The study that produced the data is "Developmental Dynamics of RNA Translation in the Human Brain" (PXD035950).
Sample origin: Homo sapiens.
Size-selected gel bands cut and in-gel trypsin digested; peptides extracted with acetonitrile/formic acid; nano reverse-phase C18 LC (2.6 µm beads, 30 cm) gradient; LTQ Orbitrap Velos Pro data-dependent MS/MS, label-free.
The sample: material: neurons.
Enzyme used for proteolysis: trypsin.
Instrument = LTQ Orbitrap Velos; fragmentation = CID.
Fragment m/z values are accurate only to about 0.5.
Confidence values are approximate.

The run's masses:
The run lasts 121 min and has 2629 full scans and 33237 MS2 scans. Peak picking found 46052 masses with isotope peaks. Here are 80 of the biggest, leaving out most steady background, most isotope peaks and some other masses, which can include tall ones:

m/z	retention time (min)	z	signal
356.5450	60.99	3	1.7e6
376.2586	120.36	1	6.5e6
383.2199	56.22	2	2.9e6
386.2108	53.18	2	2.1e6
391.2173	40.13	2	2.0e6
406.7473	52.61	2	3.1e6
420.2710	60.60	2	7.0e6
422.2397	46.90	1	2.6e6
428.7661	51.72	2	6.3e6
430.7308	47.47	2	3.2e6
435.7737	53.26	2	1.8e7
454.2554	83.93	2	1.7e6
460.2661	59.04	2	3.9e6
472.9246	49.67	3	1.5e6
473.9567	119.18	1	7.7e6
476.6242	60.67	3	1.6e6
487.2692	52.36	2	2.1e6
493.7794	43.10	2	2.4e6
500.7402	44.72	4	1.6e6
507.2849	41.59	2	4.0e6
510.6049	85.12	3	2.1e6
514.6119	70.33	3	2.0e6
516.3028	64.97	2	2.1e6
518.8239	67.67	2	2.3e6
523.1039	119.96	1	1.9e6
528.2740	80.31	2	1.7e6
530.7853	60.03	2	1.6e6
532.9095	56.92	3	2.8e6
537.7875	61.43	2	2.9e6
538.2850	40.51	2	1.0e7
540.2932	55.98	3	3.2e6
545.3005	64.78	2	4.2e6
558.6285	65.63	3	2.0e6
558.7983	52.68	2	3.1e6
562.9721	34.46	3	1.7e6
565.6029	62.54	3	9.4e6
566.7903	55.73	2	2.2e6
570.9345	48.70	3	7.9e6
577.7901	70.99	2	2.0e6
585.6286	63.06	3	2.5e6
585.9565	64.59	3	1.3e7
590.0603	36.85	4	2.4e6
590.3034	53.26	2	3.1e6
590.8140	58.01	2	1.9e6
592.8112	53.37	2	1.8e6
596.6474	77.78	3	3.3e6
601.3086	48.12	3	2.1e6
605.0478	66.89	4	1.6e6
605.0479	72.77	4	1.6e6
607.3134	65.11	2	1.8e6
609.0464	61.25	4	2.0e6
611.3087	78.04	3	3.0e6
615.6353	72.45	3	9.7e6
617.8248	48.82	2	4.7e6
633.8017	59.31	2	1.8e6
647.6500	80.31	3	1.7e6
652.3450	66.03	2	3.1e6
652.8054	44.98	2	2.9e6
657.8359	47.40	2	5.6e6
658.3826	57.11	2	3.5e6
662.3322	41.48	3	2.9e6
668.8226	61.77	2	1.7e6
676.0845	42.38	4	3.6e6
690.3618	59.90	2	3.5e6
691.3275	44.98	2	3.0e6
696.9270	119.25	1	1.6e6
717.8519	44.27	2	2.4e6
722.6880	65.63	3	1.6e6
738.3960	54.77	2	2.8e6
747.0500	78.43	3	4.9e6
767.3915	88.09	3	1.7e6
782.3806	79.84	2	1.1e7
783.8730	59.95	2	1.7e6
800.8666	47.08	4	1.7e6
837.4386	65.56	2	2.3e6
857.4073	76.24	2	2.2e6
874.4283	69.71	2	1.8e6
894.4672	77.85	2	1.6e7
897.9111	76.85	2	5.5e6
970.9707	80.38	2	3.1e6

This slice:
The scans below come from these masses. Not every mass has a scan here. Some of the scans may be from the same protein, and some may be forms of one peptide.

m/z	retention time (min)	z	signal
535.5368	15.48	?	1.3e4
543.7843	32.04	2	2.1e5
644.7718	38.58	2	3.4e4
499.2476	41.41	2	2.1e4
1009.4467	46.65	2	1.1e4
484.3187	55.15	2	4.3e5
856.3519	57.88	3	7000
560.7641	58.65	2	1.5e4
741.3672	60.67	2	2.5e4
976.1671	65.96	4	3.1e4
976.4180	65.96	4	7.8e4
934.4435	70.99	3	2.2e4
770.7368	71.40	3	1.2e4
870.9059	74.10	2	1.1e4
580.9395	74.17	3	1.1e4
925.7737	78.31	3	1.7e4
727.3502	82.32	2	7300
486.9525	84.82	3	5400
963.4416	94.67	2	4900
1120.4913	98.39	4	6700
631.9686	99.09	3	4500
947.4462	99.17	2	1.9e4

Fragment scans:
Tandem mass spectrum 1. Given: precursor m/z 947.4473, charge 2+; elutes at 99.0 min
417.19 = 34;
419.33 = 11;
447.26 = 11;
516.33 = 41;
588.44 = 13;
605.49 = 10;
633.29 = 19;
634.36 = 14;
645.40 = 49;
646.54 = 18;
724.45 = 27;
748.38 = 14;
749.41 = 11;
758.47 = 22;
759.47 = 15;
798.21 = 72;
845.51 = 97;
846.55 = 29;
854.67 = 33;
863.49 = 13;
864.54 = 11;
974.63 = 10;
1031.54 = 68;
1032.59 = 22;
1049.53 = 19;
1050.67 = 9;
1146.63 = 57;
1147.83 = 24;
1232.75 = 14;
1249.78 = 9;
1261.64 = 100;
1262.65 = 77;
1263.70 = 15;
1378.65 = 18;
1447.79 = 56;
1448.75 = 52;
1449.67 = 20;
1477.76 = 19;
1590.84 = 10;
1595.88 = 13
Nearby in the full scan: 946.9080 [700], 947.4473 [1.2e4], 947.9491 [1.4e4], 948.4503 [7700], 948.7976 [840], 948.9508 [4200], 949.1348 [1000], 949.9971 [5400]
Fragment matches:
  417.19 y3 +LER
  516.33 y4 +V
  645.40 y5 +E
  758.47 y6 +L
  845.51 y7 +S
  974.63 y8 +E
  1031.54 y9 +G
  1146.63 y10 +D
  1261.64 y11 +D
  1447.79 y12 +W
  724.45 y12^2
  798.21 y13^2 +F
  854.67 y14^2 +L
  447.26 b4
  633.29 b5 +W
  748.38 b6 +D
  863.49 b7 +D
  1049.53 b9 +GE
  1378.65 b12 +SLE
  1477.76 b13 +V
  1590.84 b14 +L
  419.33 a4
  646.54 y5 M+1
  846.55 y7 M+1
  1032.59 y9 M+1
  1050.67 b9 M+1
  1262.65 y11 M+1
  1448.75 y12 M+1
Putative peptide: GELFWDDGESLEVLER
Probability: 99%
From: Lysosomal alpha-glucosidase (GAA, P10253)

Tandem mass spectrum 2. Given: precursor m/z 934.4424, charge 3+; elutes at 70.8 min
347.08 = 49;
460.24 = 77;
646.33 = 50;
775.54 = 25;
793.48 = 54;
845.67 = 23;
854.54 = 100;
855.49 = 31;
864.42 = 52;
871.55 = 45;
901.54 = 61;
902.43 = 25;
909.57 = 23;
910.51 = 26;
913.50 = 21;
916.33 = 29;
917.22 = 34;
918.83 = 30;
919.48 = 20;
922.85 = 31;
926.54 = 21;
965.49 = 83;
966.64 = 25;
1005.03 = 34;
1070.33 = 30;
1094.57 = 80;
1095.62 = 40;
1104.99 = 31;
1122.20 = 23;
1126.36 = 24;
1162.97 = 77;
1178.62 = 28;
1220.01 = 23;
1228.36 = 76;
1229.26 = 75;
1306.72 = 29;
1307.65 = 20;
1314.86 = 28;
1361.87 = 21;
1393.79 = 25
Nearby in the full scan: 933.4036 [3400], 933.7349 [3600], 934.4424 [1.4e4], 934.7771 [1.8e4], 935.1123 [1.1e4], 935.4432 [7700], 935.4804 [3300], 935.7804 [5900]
Fragment matches:
  347.08 y3 +GDR
  460.24 y4 +I
  646.33 y6 +SV
  793.48 y7 +M[+15.9949]
  864.42 y8 +A
  965.49 y9 +T
  1094.57 y10 +E
  1126.36 y20^2
  901.54 y24^3
  1178.62 b10
  1306.72 b11 +Q
  1393.79 b12 +S
  854.54 b15^2 +SNL
  918.83 b16^2 +E
  1005.03 b18^2 +TA
  1122.20 b20^2 +M[+15.9949]S
  1228.36 b22^2 +VI
  845.67 b15-H2O^2
  966.64 y9 M+1
  1095.62 y10 M+1
  1307.65 b11 M+1
Putative peptide: VTDYAEEKEIQSSNLETAM[+15.9949]SVIGDR
Probability: 99%
From: Huntingtin-interacting protein K (HYPK, Q9NX55)

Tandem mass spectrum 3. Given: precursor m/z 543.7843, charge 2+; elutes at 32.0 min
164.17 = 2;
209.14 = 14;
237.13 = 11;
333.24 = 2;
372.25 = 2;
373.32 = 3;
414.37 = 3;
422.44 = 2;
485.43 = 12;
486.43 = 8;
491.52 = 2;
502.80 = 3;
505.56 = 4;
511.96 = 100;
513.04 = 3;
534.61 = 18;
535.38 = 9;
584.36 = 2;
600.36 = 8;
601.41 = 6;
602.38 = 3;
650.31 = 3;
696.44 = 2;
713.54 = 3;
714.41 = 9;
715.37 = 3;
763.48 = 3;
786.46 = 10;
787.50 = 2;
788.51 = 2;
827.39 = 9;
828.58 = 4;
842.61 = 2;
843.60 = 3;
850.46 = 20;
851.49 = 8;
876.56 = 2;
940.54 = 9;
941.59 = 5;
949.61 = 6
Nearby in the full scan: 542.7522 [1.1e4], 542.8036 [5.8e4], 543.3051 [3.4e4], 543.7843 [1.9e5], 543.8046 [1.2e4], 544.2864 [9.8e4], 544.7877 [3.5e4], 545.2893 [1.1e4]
Fragment matches:
  373.32 y3 +LIK
  850.46 y7
  949.61 y8 +V
  237.13 b2 +HV
  714.41 b6
  827.39 b7 +L
  940.54 b8 +I
  333.24 b3-H2O
  696.44 b6-H2O
  209.14 a2
  534.61 precursor-H2O^2
  715.37 b6 M+1
  828.58 b7 M+1
  851.49 y7 M+1
  941.59 b8 M+1
Putative peptide: HVNM[+15.9949]SELIK
Probability: 99%
From: Microtubule-associated protein 1 light chain 3 beta 2 (MAP1LC3B2, A6NCE7) (or a close relative)

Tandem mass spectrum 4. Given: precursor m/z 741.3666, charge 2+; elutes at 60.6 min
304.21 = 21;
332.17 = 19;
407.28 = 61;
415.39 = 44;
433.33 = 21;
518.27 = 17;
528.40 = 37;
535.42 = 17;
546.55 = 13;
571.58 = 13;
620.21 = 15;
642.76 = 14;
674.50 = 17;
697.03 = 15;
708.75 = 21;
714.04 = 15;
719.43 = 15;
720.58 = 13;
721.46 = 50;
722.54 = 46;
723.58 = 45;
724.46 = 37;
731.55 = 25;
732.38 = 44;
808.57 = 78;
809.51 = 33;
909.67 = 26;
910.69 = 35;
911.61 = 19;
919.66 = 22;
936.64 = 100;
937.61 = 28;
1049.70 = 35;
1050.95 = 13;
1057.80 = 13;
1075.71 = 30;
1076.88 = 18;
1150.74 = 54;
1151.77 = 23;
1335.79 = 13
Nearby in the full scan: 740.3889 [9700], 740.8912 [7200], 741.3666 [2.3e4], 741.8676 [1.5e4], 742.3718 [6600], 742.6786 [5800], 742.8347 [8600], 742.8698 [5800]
Fragment matches:
  407.28 y3 +PYK
  535.42 y4 +Q
  721.46 y6 +GE
  808.57 y7 +S
  936.64 y8 +Q
  1049.70 y9 +I
  1150.74 y10 +T
  332.17 b2 +W[+31.9898]L
  433.33 b3 +T
  546.55 b4 +I
  674.50 b5 +Q
  1075.71 b9
  1335.79 b11 +PY
  415.39 b3-H2O
  528.40 b4-H2O
  304.21 a2
  919.66 y8-NH3 or a8
  732.38 precursor-H2O^2
  809.51 y7 M+1
  937.61 y8 M+1
  1076.88 b9 M+1
  1151.77 y10 M+1
Putative peptide: W[+31.9898]LTIQSGEQPYK
Probability: 90%
From: NADH dehydrogenase [ubiquinone] iron-sulfur protein 5 (NDUFS5, O43920)

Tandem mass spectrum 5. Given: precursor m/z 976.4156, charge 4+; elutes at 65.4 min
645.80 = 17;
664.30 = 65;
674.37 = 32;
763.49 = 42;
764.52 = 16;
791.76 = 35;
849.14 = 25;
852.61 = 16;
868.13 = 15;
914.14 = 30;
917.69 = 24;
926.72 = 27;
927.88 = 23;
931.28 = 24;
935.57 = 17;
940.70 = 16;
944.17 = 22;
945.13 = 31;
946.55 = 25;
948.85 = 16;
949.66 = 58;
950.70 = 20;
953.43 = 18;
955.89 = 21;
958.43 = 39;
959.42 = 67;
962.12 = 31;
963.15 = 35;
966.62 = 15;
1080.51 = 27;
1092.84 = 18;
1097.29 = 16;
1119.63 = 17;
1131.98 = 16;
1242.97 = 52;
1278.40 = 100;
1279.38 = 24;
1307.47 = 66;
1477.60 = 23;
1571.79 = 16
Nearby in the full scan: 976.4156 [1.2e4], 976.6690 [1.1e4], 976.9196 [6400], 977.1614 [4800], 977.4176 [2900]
Fragment matches:
  664.30 y5
  763.49 y6 +V
  949.66 y8 +GE
  645.80 y11^2 +PDE
  674.37 y12^2 +G
  791.76 b13^2
  914.14 b15^2 +DE
  1092.84 b19^2
  1242.97 b22^2 +DGQ
  1278.40 b23^2 +A
  1307.47 b24^2 +G
  1477.60 b27^2 +PDE
  1080.51 b30^3 +GEV
  946.55 b8-H2O
  764.52 y6 M+1
  950.70 y8 M+1
Putative peptide: KVDVDEYDEN[+0.9840]KFVDEEDGGDGQAGPDEGEVDSC[+71.0371]LR
Probability: 65%
Could also be: KVDVDEYDENKFVDEEDGGDGQ[+0.9840]AGPDEGEVDSC[+71.0371]LR (confidence 5%)
Positional isomers that this scan does not fully resolve.
From: Actin-related protein 2/3 complex subunit 5 (ARPC5, O15511), if the peptide is right

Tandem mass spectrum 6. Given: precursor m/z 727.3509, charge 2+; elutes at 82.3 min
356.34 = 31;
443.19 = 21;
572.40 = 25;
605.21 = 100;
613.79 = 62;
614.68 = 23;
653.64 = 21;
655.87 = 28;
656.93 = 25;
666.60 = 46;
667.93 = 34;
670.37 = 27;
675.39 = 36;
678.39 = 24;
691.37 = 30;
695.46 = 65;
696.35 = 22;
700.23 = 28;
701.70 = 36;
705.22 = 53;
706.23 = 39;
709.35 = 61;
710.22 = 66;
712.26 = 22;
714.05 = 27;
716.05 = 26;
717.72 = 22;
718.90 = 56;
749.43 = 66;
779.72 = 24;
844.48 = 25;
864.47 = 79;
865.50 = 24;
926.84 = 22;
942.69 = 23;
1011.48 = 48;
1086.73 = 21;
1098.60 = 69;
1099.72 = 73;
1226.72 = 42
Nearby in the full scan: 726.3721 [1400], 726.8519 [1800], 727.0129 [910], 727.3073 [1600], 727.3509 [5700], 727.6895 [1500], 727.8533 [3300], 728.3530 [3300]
Fragment matches:
  749.43 y7
  864.47 y8 +D
  1011.48 y9 +F
  1098.60 y10 +S
  1226.72 y11 +Q
  613.79 y11^2
  670.37 y12^2 +L
  356.34 b3 +NLQ
  443.19 b4 +S
  705.22 b6 +FD
  572.40 b5-H2O
  865.50 y8 M+1
Putative peptide: NLQSFDPFADATK
Probability: 99%
From: Eukaryotic translation initiation factor 1b (EIF1B, O60739)

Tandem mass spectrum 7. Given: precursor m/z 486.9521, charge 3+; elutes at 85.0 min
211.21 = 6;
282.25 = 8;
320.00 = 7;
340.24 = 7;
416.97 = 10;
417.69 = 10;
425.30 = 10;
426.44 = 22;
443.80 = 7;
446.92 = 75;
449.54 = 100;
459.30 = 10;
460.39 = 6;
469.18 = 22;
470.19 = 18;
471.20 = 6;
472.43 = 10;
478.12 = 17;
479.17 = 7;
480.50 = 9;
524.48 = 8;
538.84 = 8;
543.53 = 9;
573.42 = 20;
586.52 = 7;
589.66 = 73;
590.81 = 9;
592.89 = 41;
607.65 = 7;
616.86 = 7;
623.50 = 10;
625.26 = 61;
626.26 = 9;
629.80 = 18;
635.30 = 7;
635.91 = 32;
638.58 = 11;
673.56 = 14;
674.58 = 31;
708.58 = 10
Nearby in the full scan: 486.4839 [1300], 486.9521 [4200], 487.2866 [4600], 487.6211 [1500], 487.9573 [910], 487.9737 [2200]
Fragment matches:
  425.30 y3 +HLR
  524.48 y4 +V
  638.58 y5 +N
  320.00 y5^2
  589.66 y10^2
  625.26 y11^2 +A
  673.56 y12^2 +P
  449.54 y12^3
  211.21 b2 +LP
  282.25 b3 +A
  607.65 b6 +PLD
  708.58 b7 +T
  586.52 b11^2
Putative peptide: LPAPLDTINVHLR
Probability: 99%
From: Lysosomal alpha-glucosidase (GAA, P10253)

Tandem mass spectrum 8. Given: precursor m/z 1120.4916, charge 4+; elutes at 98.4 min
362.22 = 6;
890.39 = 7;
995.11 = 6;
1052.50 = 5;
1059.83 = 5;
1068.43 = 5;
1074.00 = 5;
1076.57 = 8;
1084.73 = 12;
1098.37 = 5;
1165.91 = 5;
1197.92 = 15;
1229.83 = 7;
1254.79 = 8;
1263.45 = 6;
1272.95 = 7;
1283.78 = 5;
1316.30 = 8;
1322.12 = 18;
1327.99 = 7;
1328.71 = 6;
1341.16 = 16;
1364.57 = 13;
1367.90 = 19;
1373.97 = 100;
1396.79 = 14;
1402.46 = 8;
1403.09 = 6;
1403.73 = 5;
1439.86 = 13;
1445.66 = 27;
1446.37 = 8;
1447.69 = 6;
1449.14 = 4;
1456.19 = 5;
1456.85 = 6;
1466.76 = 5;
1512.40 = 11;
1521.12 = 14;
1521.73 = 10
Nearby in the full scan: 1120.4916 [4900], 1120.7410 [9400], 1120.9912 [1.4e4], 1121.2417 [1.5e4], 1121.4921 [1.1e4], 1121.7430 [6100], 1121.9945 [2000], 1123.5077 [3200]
Fragment matches:
  362.22 y3 +SQQ
  890.39 y8
  995.11 b18^2
  1456.19 b26^2
  1521.12 b27^2 +E
  1402.46 b38^3
  1439.86 y13 or y25-H2O^2
Putative peptide: SFRPLLGLPDADDDAFEEYSADVEEEEPEADHPQM[+15.9949]GVSQQ
Probability: 60%
From: Maturin (MTURN, Q8N3F0), if the peptide is right

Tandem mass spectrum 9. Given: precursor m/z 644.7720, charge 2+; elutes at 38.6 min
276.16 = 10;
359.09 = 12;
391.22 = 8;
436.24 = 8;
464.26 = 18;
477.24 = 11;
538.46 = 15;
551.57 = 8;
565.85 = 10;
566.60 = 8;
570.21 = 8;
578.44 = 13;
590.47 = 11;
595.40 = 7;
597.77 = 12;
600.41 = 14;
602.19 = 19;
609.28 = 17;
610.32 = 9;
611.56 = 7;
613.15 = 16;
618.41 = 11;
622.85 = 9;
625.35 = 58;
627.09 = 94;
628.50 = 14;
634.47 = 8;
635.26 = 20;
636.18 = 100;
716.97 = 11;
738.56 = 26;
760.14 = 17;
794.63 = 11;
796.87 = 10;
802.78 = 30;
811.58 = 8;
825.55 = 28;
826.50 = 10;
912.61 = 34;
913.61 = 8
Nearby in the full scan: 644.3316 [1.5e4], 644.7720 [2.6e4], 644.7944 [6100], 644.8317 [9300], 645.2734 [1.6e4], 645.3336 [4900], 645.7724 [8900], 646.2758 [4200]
Fragment matches:
  276.16 y2 +EK
  391.22 y3 +D
  538.46 y4 +M[+15.9949]
  625.35 y5 +S
  738.56 y6 +L
  825.55 y7 +S
  912.61 y8 +S
  464.26 b4
  551.57 b5 +S
  436.24 a4
  636.18 precursor-H2O^2
  826.50 y7 M+1
  913.61 y8 M+1
Putative peptide: ASW[+31.9898]SSLSM[+15.9949]DEK
Probability: 90%
From: Cytochrome c oxidase subunit 4 isoform 1, mitochondrial (COX4I1, P13073)

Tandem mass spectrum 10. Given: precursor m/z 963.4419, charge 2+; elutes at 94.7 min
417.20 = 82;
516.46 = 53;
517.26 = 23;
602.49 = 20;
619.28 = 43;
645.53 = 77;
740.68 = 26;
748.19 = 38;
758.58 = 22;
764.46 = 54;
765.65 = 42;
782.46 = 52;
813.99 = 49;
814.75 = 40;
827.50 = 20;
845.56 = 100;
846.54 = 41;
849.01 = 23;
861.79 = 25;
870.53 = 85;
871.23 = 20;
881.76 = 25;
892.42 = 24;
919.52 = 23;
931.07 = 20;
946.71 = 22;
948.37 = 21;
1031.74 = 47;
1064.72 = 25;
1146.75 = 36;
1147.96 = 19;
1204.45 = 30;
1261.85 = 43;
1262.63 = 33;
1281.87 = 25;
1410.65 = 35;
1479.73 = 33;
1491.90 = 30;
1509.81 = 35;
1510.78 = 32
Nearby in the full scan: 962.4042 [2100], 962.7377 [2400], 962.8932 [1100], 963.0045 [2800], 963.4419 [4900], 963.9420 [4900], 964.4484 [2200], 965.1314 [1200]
Compared with scan 1, the neutral mass is about 31.99 Da heavier. Shared peaks include that scan's y3, y4, y5, y6, y7, y9, y10 and y11. Shifted by that mass, divided by the ion's charge: scan 1's b12 to 1410.65, b13 to 1509.81, y12 to 1479.73, y13^2 to 813.99, y14^2 to 870.53.
Fragment matches:
  417.20 y3 +LER
  516.46 y4 +V
  645.53 y5 +E
  758.58 y6 +L
  845.56 y7 +S
  1031.74 y9 +GE
  1146.75 y10 +D
  1261.85 y11 +D
  1479.73 y12 +W[+31.9898]
  813.99 y13^2 +F
  870.53 y14^2 +L
  1281.87 b11
  1410.65 b12 +E
  1509.81 b13 +V
  827.50 y7-H2O
  861.79 y14-H2O^2
  740.68 y12^2 or y6-H2O
  517.26 y4 M+1
  846.54 y7 M+1
  1510.78 b13 M+1
Putative peptide: GELFW[+31.9898]DDGESLEVLER
Probability: 90%
From: Lysosomal alpha-glucosidase (GAA, P10253)

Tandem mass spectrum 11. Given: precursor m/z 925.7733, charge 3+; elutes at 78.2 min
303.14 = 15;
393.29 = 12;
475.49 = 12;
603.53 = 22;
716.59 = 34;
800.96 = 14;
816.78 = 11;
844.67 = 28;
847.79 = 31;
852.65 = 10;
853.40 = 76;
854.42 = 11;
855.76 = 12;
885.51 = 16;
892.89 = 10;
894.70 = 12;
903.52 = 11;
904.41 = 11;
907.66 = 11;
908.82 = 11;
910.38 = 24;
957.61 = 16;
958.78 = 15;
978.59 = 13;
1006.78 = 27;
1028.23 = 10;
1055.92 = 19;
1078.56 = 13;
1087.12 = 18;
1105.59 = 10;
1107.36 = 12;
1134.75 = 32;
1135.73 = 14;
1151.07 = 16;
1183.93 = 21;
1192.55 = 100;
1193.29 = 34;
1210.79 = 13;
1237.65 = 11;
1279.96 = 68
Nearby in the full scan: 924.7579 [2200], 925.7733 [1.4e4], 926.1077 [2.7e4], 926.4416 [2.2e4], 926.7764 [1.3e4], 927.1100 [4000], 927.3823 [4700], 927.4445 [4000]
Fragment matches: none made
Putative peptide: unidentified

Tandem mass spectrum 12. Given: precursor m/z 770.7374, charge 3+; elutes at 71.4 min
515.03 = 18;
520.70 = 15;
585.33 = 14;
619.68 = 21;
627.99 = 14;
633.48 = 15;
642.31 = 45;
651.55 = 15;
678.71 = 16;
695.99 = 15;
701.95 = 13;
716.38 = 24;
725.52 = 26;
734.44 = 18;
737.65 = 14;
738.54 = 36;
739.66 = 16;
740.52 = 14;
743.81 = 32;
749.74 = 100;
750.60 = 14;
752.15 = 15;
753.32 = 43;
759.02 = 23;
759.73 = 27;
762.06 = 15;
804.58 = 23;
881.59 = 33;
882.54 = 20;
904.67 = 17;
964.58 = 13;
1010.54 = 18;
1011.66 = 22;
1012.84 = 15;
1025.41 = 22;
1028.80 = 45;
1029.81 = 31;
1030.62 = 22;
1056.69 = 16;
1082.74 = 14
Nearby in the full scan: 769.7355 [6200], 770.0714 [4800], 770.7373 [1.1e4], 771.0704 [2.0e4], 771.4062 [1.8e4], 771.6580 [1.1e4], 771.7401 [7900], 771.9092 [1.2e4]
Fragment matches:
  651.55 y5
  881.59 y7 +TE
  1028.80 y8 +M[+15.9949]
  515.03 y8^2
  627.99 y10^2 +LI
  1056.69 b9
  642.31 b11^2 +LI
  1025.41 b17^2
  1010.54 y8-H2O
  882.54 y7 M+1
  1029.81 y8 M+1
Putative peptide: VTIKKEDLELIM[+15.9949]TEM[+15.9949]EISR
Probability: 90%
From: Huntingtin-interacting protein K (HYPK, Q9NX55)

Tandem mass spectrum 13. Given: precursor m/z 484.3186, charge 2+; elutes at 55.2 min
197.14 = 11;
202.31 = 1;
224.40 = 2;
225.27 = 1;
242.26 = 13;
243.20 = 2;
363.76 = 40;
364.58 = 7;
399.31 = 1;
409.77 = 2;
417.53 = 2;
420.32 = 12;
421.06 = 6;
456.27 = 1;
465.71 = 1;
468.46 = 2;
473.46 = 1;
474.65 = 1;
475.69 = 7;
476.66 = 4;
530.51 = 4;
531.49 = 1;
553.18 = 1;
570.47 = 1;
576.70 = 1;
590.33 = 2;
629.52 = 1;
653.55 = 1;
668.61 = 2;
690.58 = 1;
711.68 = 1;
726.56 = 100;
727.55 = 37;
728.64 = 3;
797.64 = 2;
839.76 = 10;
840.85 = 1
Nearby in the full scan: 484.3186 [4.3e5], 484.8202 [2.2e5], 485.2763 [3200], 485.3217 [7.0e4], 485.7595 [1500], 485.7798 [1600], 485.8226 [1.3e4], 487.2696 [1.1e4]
Fragment matches:
  530.51 y4
  726.56 y6 +PV
  363.76 y6^2
  839.76 y7 +I
  242.26 b2 +KI
  420.32 b4-H2O or y7^2
  475.69 precursor-H2O^2
  531.49 y4 M+1
  727.55 y6 M+1
  840.85 y7 M+1
Putative peptide: KIPVIIER
Probability: 99%
From: Microtubule-associated protein 1 light chain 3 beta 2 (MAP1LC3B2, A6NCE7) (or a close relative)

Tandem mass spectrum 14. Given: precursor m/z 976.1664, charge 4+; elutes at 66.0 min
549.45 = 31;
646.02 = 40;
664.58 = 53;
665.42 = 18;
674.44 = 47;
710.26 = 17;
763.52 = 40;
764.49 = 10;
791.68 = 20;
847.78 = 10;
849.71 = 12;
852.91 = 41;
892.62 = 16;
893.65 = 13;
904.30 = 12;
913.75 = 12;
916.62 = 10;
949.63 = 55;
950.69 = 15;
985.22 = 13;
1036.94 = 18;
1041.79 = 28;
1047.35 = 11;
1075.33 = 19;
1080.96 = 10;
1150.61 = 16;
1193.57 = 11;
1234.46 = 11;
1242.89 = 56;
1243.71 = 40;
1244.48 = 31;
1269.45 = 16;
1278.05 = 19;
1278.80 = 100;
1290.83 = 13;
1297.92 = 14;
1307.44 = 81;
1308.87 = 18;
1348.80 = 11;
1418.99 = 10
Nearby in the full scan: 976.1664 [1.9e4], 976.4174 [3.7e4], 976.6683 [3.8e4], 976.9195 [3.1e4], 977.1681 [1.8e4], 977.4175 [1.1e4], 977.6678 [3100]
Fragment matches:
  549.45 y4
  664.58 y5 +D
  763.52 y6 +V
  892.62 y7 +E
  949.63 y8 +G
  1193.57 y10 +DE
  1290.83 y11 +P
  646.02 y11^2
  674.44 y12^2 +G
  791.68 b13^2
  913.75 b15^2 +DE
  1242.89 b22^2
  1278.05 b23^2 +A
  1047.35 b29^3
  1297.92 b24-H2O^2
  665.42 y5 M+1
  764.49 y6 M+1
  950.69 y8 M+1
Putative peptide: KVDVDEYDENKFVDEEDGGDGQAGPDEGEVDSC[+71.0371]LR
Probability: 90%
From: Actin-related protein 2/3 complex subunit 5 (ARPC5, O15511)

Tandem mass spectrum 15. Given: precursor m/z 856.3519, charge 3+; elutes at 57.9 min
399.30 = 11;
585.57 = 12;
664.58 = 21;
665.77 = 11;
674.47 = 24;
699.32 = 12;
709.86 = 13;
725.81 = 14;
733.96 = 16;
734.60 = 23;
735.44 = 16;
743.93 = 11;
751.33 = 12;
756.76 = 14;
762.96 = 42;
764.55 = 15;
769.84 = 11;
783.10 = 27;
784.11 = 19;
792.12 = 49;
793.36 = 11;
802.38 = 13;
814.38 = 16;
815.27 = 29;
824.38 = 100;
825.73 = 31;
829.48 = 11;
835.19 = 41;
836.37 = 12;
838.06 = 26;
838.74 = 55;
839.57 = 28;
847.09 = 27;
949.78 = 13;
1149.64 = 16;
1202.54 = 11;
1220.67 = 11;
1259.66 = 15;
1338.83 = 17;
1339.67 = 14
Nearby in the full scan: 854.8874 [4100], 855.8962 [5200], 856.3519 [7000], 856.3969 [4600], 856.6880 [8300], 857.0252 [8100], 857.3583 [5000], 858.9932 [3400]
Against scan 14, the neutral mass is about 1334.60 Da lighter. The peaks in common include scan 14's y5, y8 and y12^2.
Fragment matches:
  664.58 y5
  949.78 y8 +GEV
  674.47 y12^2
  709.86 y13^2 +A
  802.38 y15^2 +GQ
  1149.64 b11
  1220.67 b12 +A
  838.74 b17^2
  1259.66 b13-H2O
  829.48 b17-H2O^2
  665.77 y5 M+1
Putative peptide: FVDEEDGGDGQAGPDEGEVDSC[+71.0371]LR
Probability: 90%
From: Actin-related protein 2/3 complex subunit 5 (ARPC5, O15511)

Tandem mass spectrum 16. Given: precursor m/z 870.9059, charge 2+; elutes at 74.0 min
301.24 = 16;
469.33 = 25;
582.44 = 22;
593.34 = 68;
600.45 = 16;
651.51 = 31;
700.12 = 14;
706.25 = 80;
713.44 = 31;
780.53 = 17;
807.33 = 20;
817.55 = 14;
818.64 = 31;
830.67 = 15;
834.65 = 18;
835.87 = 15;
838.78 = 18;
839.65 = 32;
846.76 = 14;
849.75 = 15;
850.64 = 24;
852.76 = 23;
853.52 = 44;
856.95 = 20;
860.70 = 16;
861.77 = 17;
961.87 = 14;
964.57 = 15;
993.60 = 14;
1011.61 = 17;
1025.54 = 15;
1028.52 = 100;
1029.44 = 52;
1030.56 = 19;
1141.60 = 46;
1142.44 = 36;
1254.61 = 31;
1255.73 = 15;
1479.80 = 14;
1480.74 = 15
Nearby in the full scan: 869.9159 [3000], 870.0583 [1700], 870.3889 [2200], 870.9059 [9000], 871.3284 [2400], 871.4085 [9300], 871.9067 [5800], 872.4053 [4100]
Fragment matches:
  651.51 y5
  780.53 y6 +E
  1028.52 y8 +M[+15.9949]T
  1141.60 y9 +I
  1254.61 y10 +L
  600.45 b5
  713.44 b6 +I
  469.33 b4-H2O
  582.44 b5-H2O
  1479.80 b12 or y12-NH3
  861.77 precursor-H2O^2
  1029.44 y8 M+1
  1142.44 y9 M+1
  1255.73 y10 M+1
Putative peptide: EDLELIM[+15.9949]TEM[+15.9949]EISR
Probability: 99%
From: Huntingtin-interacting protein K (HYPK, Q9NX55)

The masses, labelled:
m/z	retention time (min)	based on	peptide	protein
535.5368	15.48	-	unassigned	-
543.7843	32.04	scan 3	HVNM[+15.9949]SELIK	MAP1LC3B2 (or a close relative)
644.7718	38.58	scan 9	ASW[+31.9898]SSLSM[+15.9949]DEK	COX4I1
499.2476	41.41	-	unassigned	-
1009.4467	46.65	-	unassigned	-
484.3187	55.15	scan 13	KIPVIIER	MAP1LC3B2 (or a close relative)
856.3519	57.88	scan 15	FVDEEDGGDGQAGPDEGEVDSC[+71.0371]LR	ARPC5
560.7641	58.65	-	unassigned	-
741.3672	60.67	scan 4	W[+31.9898]LTIQSGEQPYK	NDUFS5
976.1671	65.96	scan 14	KVDVDEYDENKFVDEEDGGDGQAGPDEGEVDSC[+71.0371]LR	ARPC5
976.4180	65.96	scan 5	KVDVDEYDEN[+0.9840]KFVDEEDGGDGQAGPDEGEVDSC[+71.0371]LR (uncertain)	ARPC5, if the peptide is right
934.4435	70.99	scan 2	VTDYAEEKEIQSSNLETAM[+15.9949]SVIGDR	HYPK
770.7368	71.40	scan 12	VTIKKEDLELIM[+15.9949]TEM[+15.9949]EISR	HYPK
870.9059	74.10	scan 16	EDLELIM[+15.9949]TEM[+15.9949]EISR	HYPK
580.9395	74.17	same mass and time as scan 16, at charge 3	EDLELIM[+15.9949]TEM[+15.9949]EISR	HYPK
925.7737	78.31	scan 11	unassigned	-
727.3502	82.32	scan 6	NLQSFDPFADATK	EIF1B
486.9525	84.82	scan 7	LPAPLDTINVHLR	GAA
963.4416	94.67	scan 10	GELFW[+31.9898]DDGESLEVLER	GAA
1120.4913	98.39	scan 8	SFRPLLGLPDADDDAFEEYSADVEEEEPEADHPQM[+15.9949]GVSQQ (uncertain)	MTURN, if the peptide is right
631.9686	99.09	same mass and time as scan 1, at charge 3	GELFWDDGESLEVLER	GAA
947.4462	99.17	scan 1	GELFWDDGESLEVLER	GAA

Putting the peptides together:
- Scans 1, 7 and 10: 2 peptides of Lysosomal alpha-glucosidase (GAA, P10253). These scans cover residues 807-819 and 855-870 of its 952 residues.
- Scans 2, 12 and 16: 3 peptides of Huntingtin-interacting protein K (HYPK, Q9NX55). These scans cover residues 38-62 and 80-98 of its 121 residues.
- Scans 3 and 13: 2 peptides of Microtubule-associated protein 1 light chain 3 beta 2 (MAP1LC3B2, A6NCE7). These scans cover residues 30-37 and 57-65 of its 125 residues. Each could also come from a close relative.
- Scans 14 and 15: 2 peptides of Actin-related protein 2/3 complex subunit 5 (ARPC5, O15511). These scans cover residues 13-47 of its 151 residues. Scan 5 may belong here too.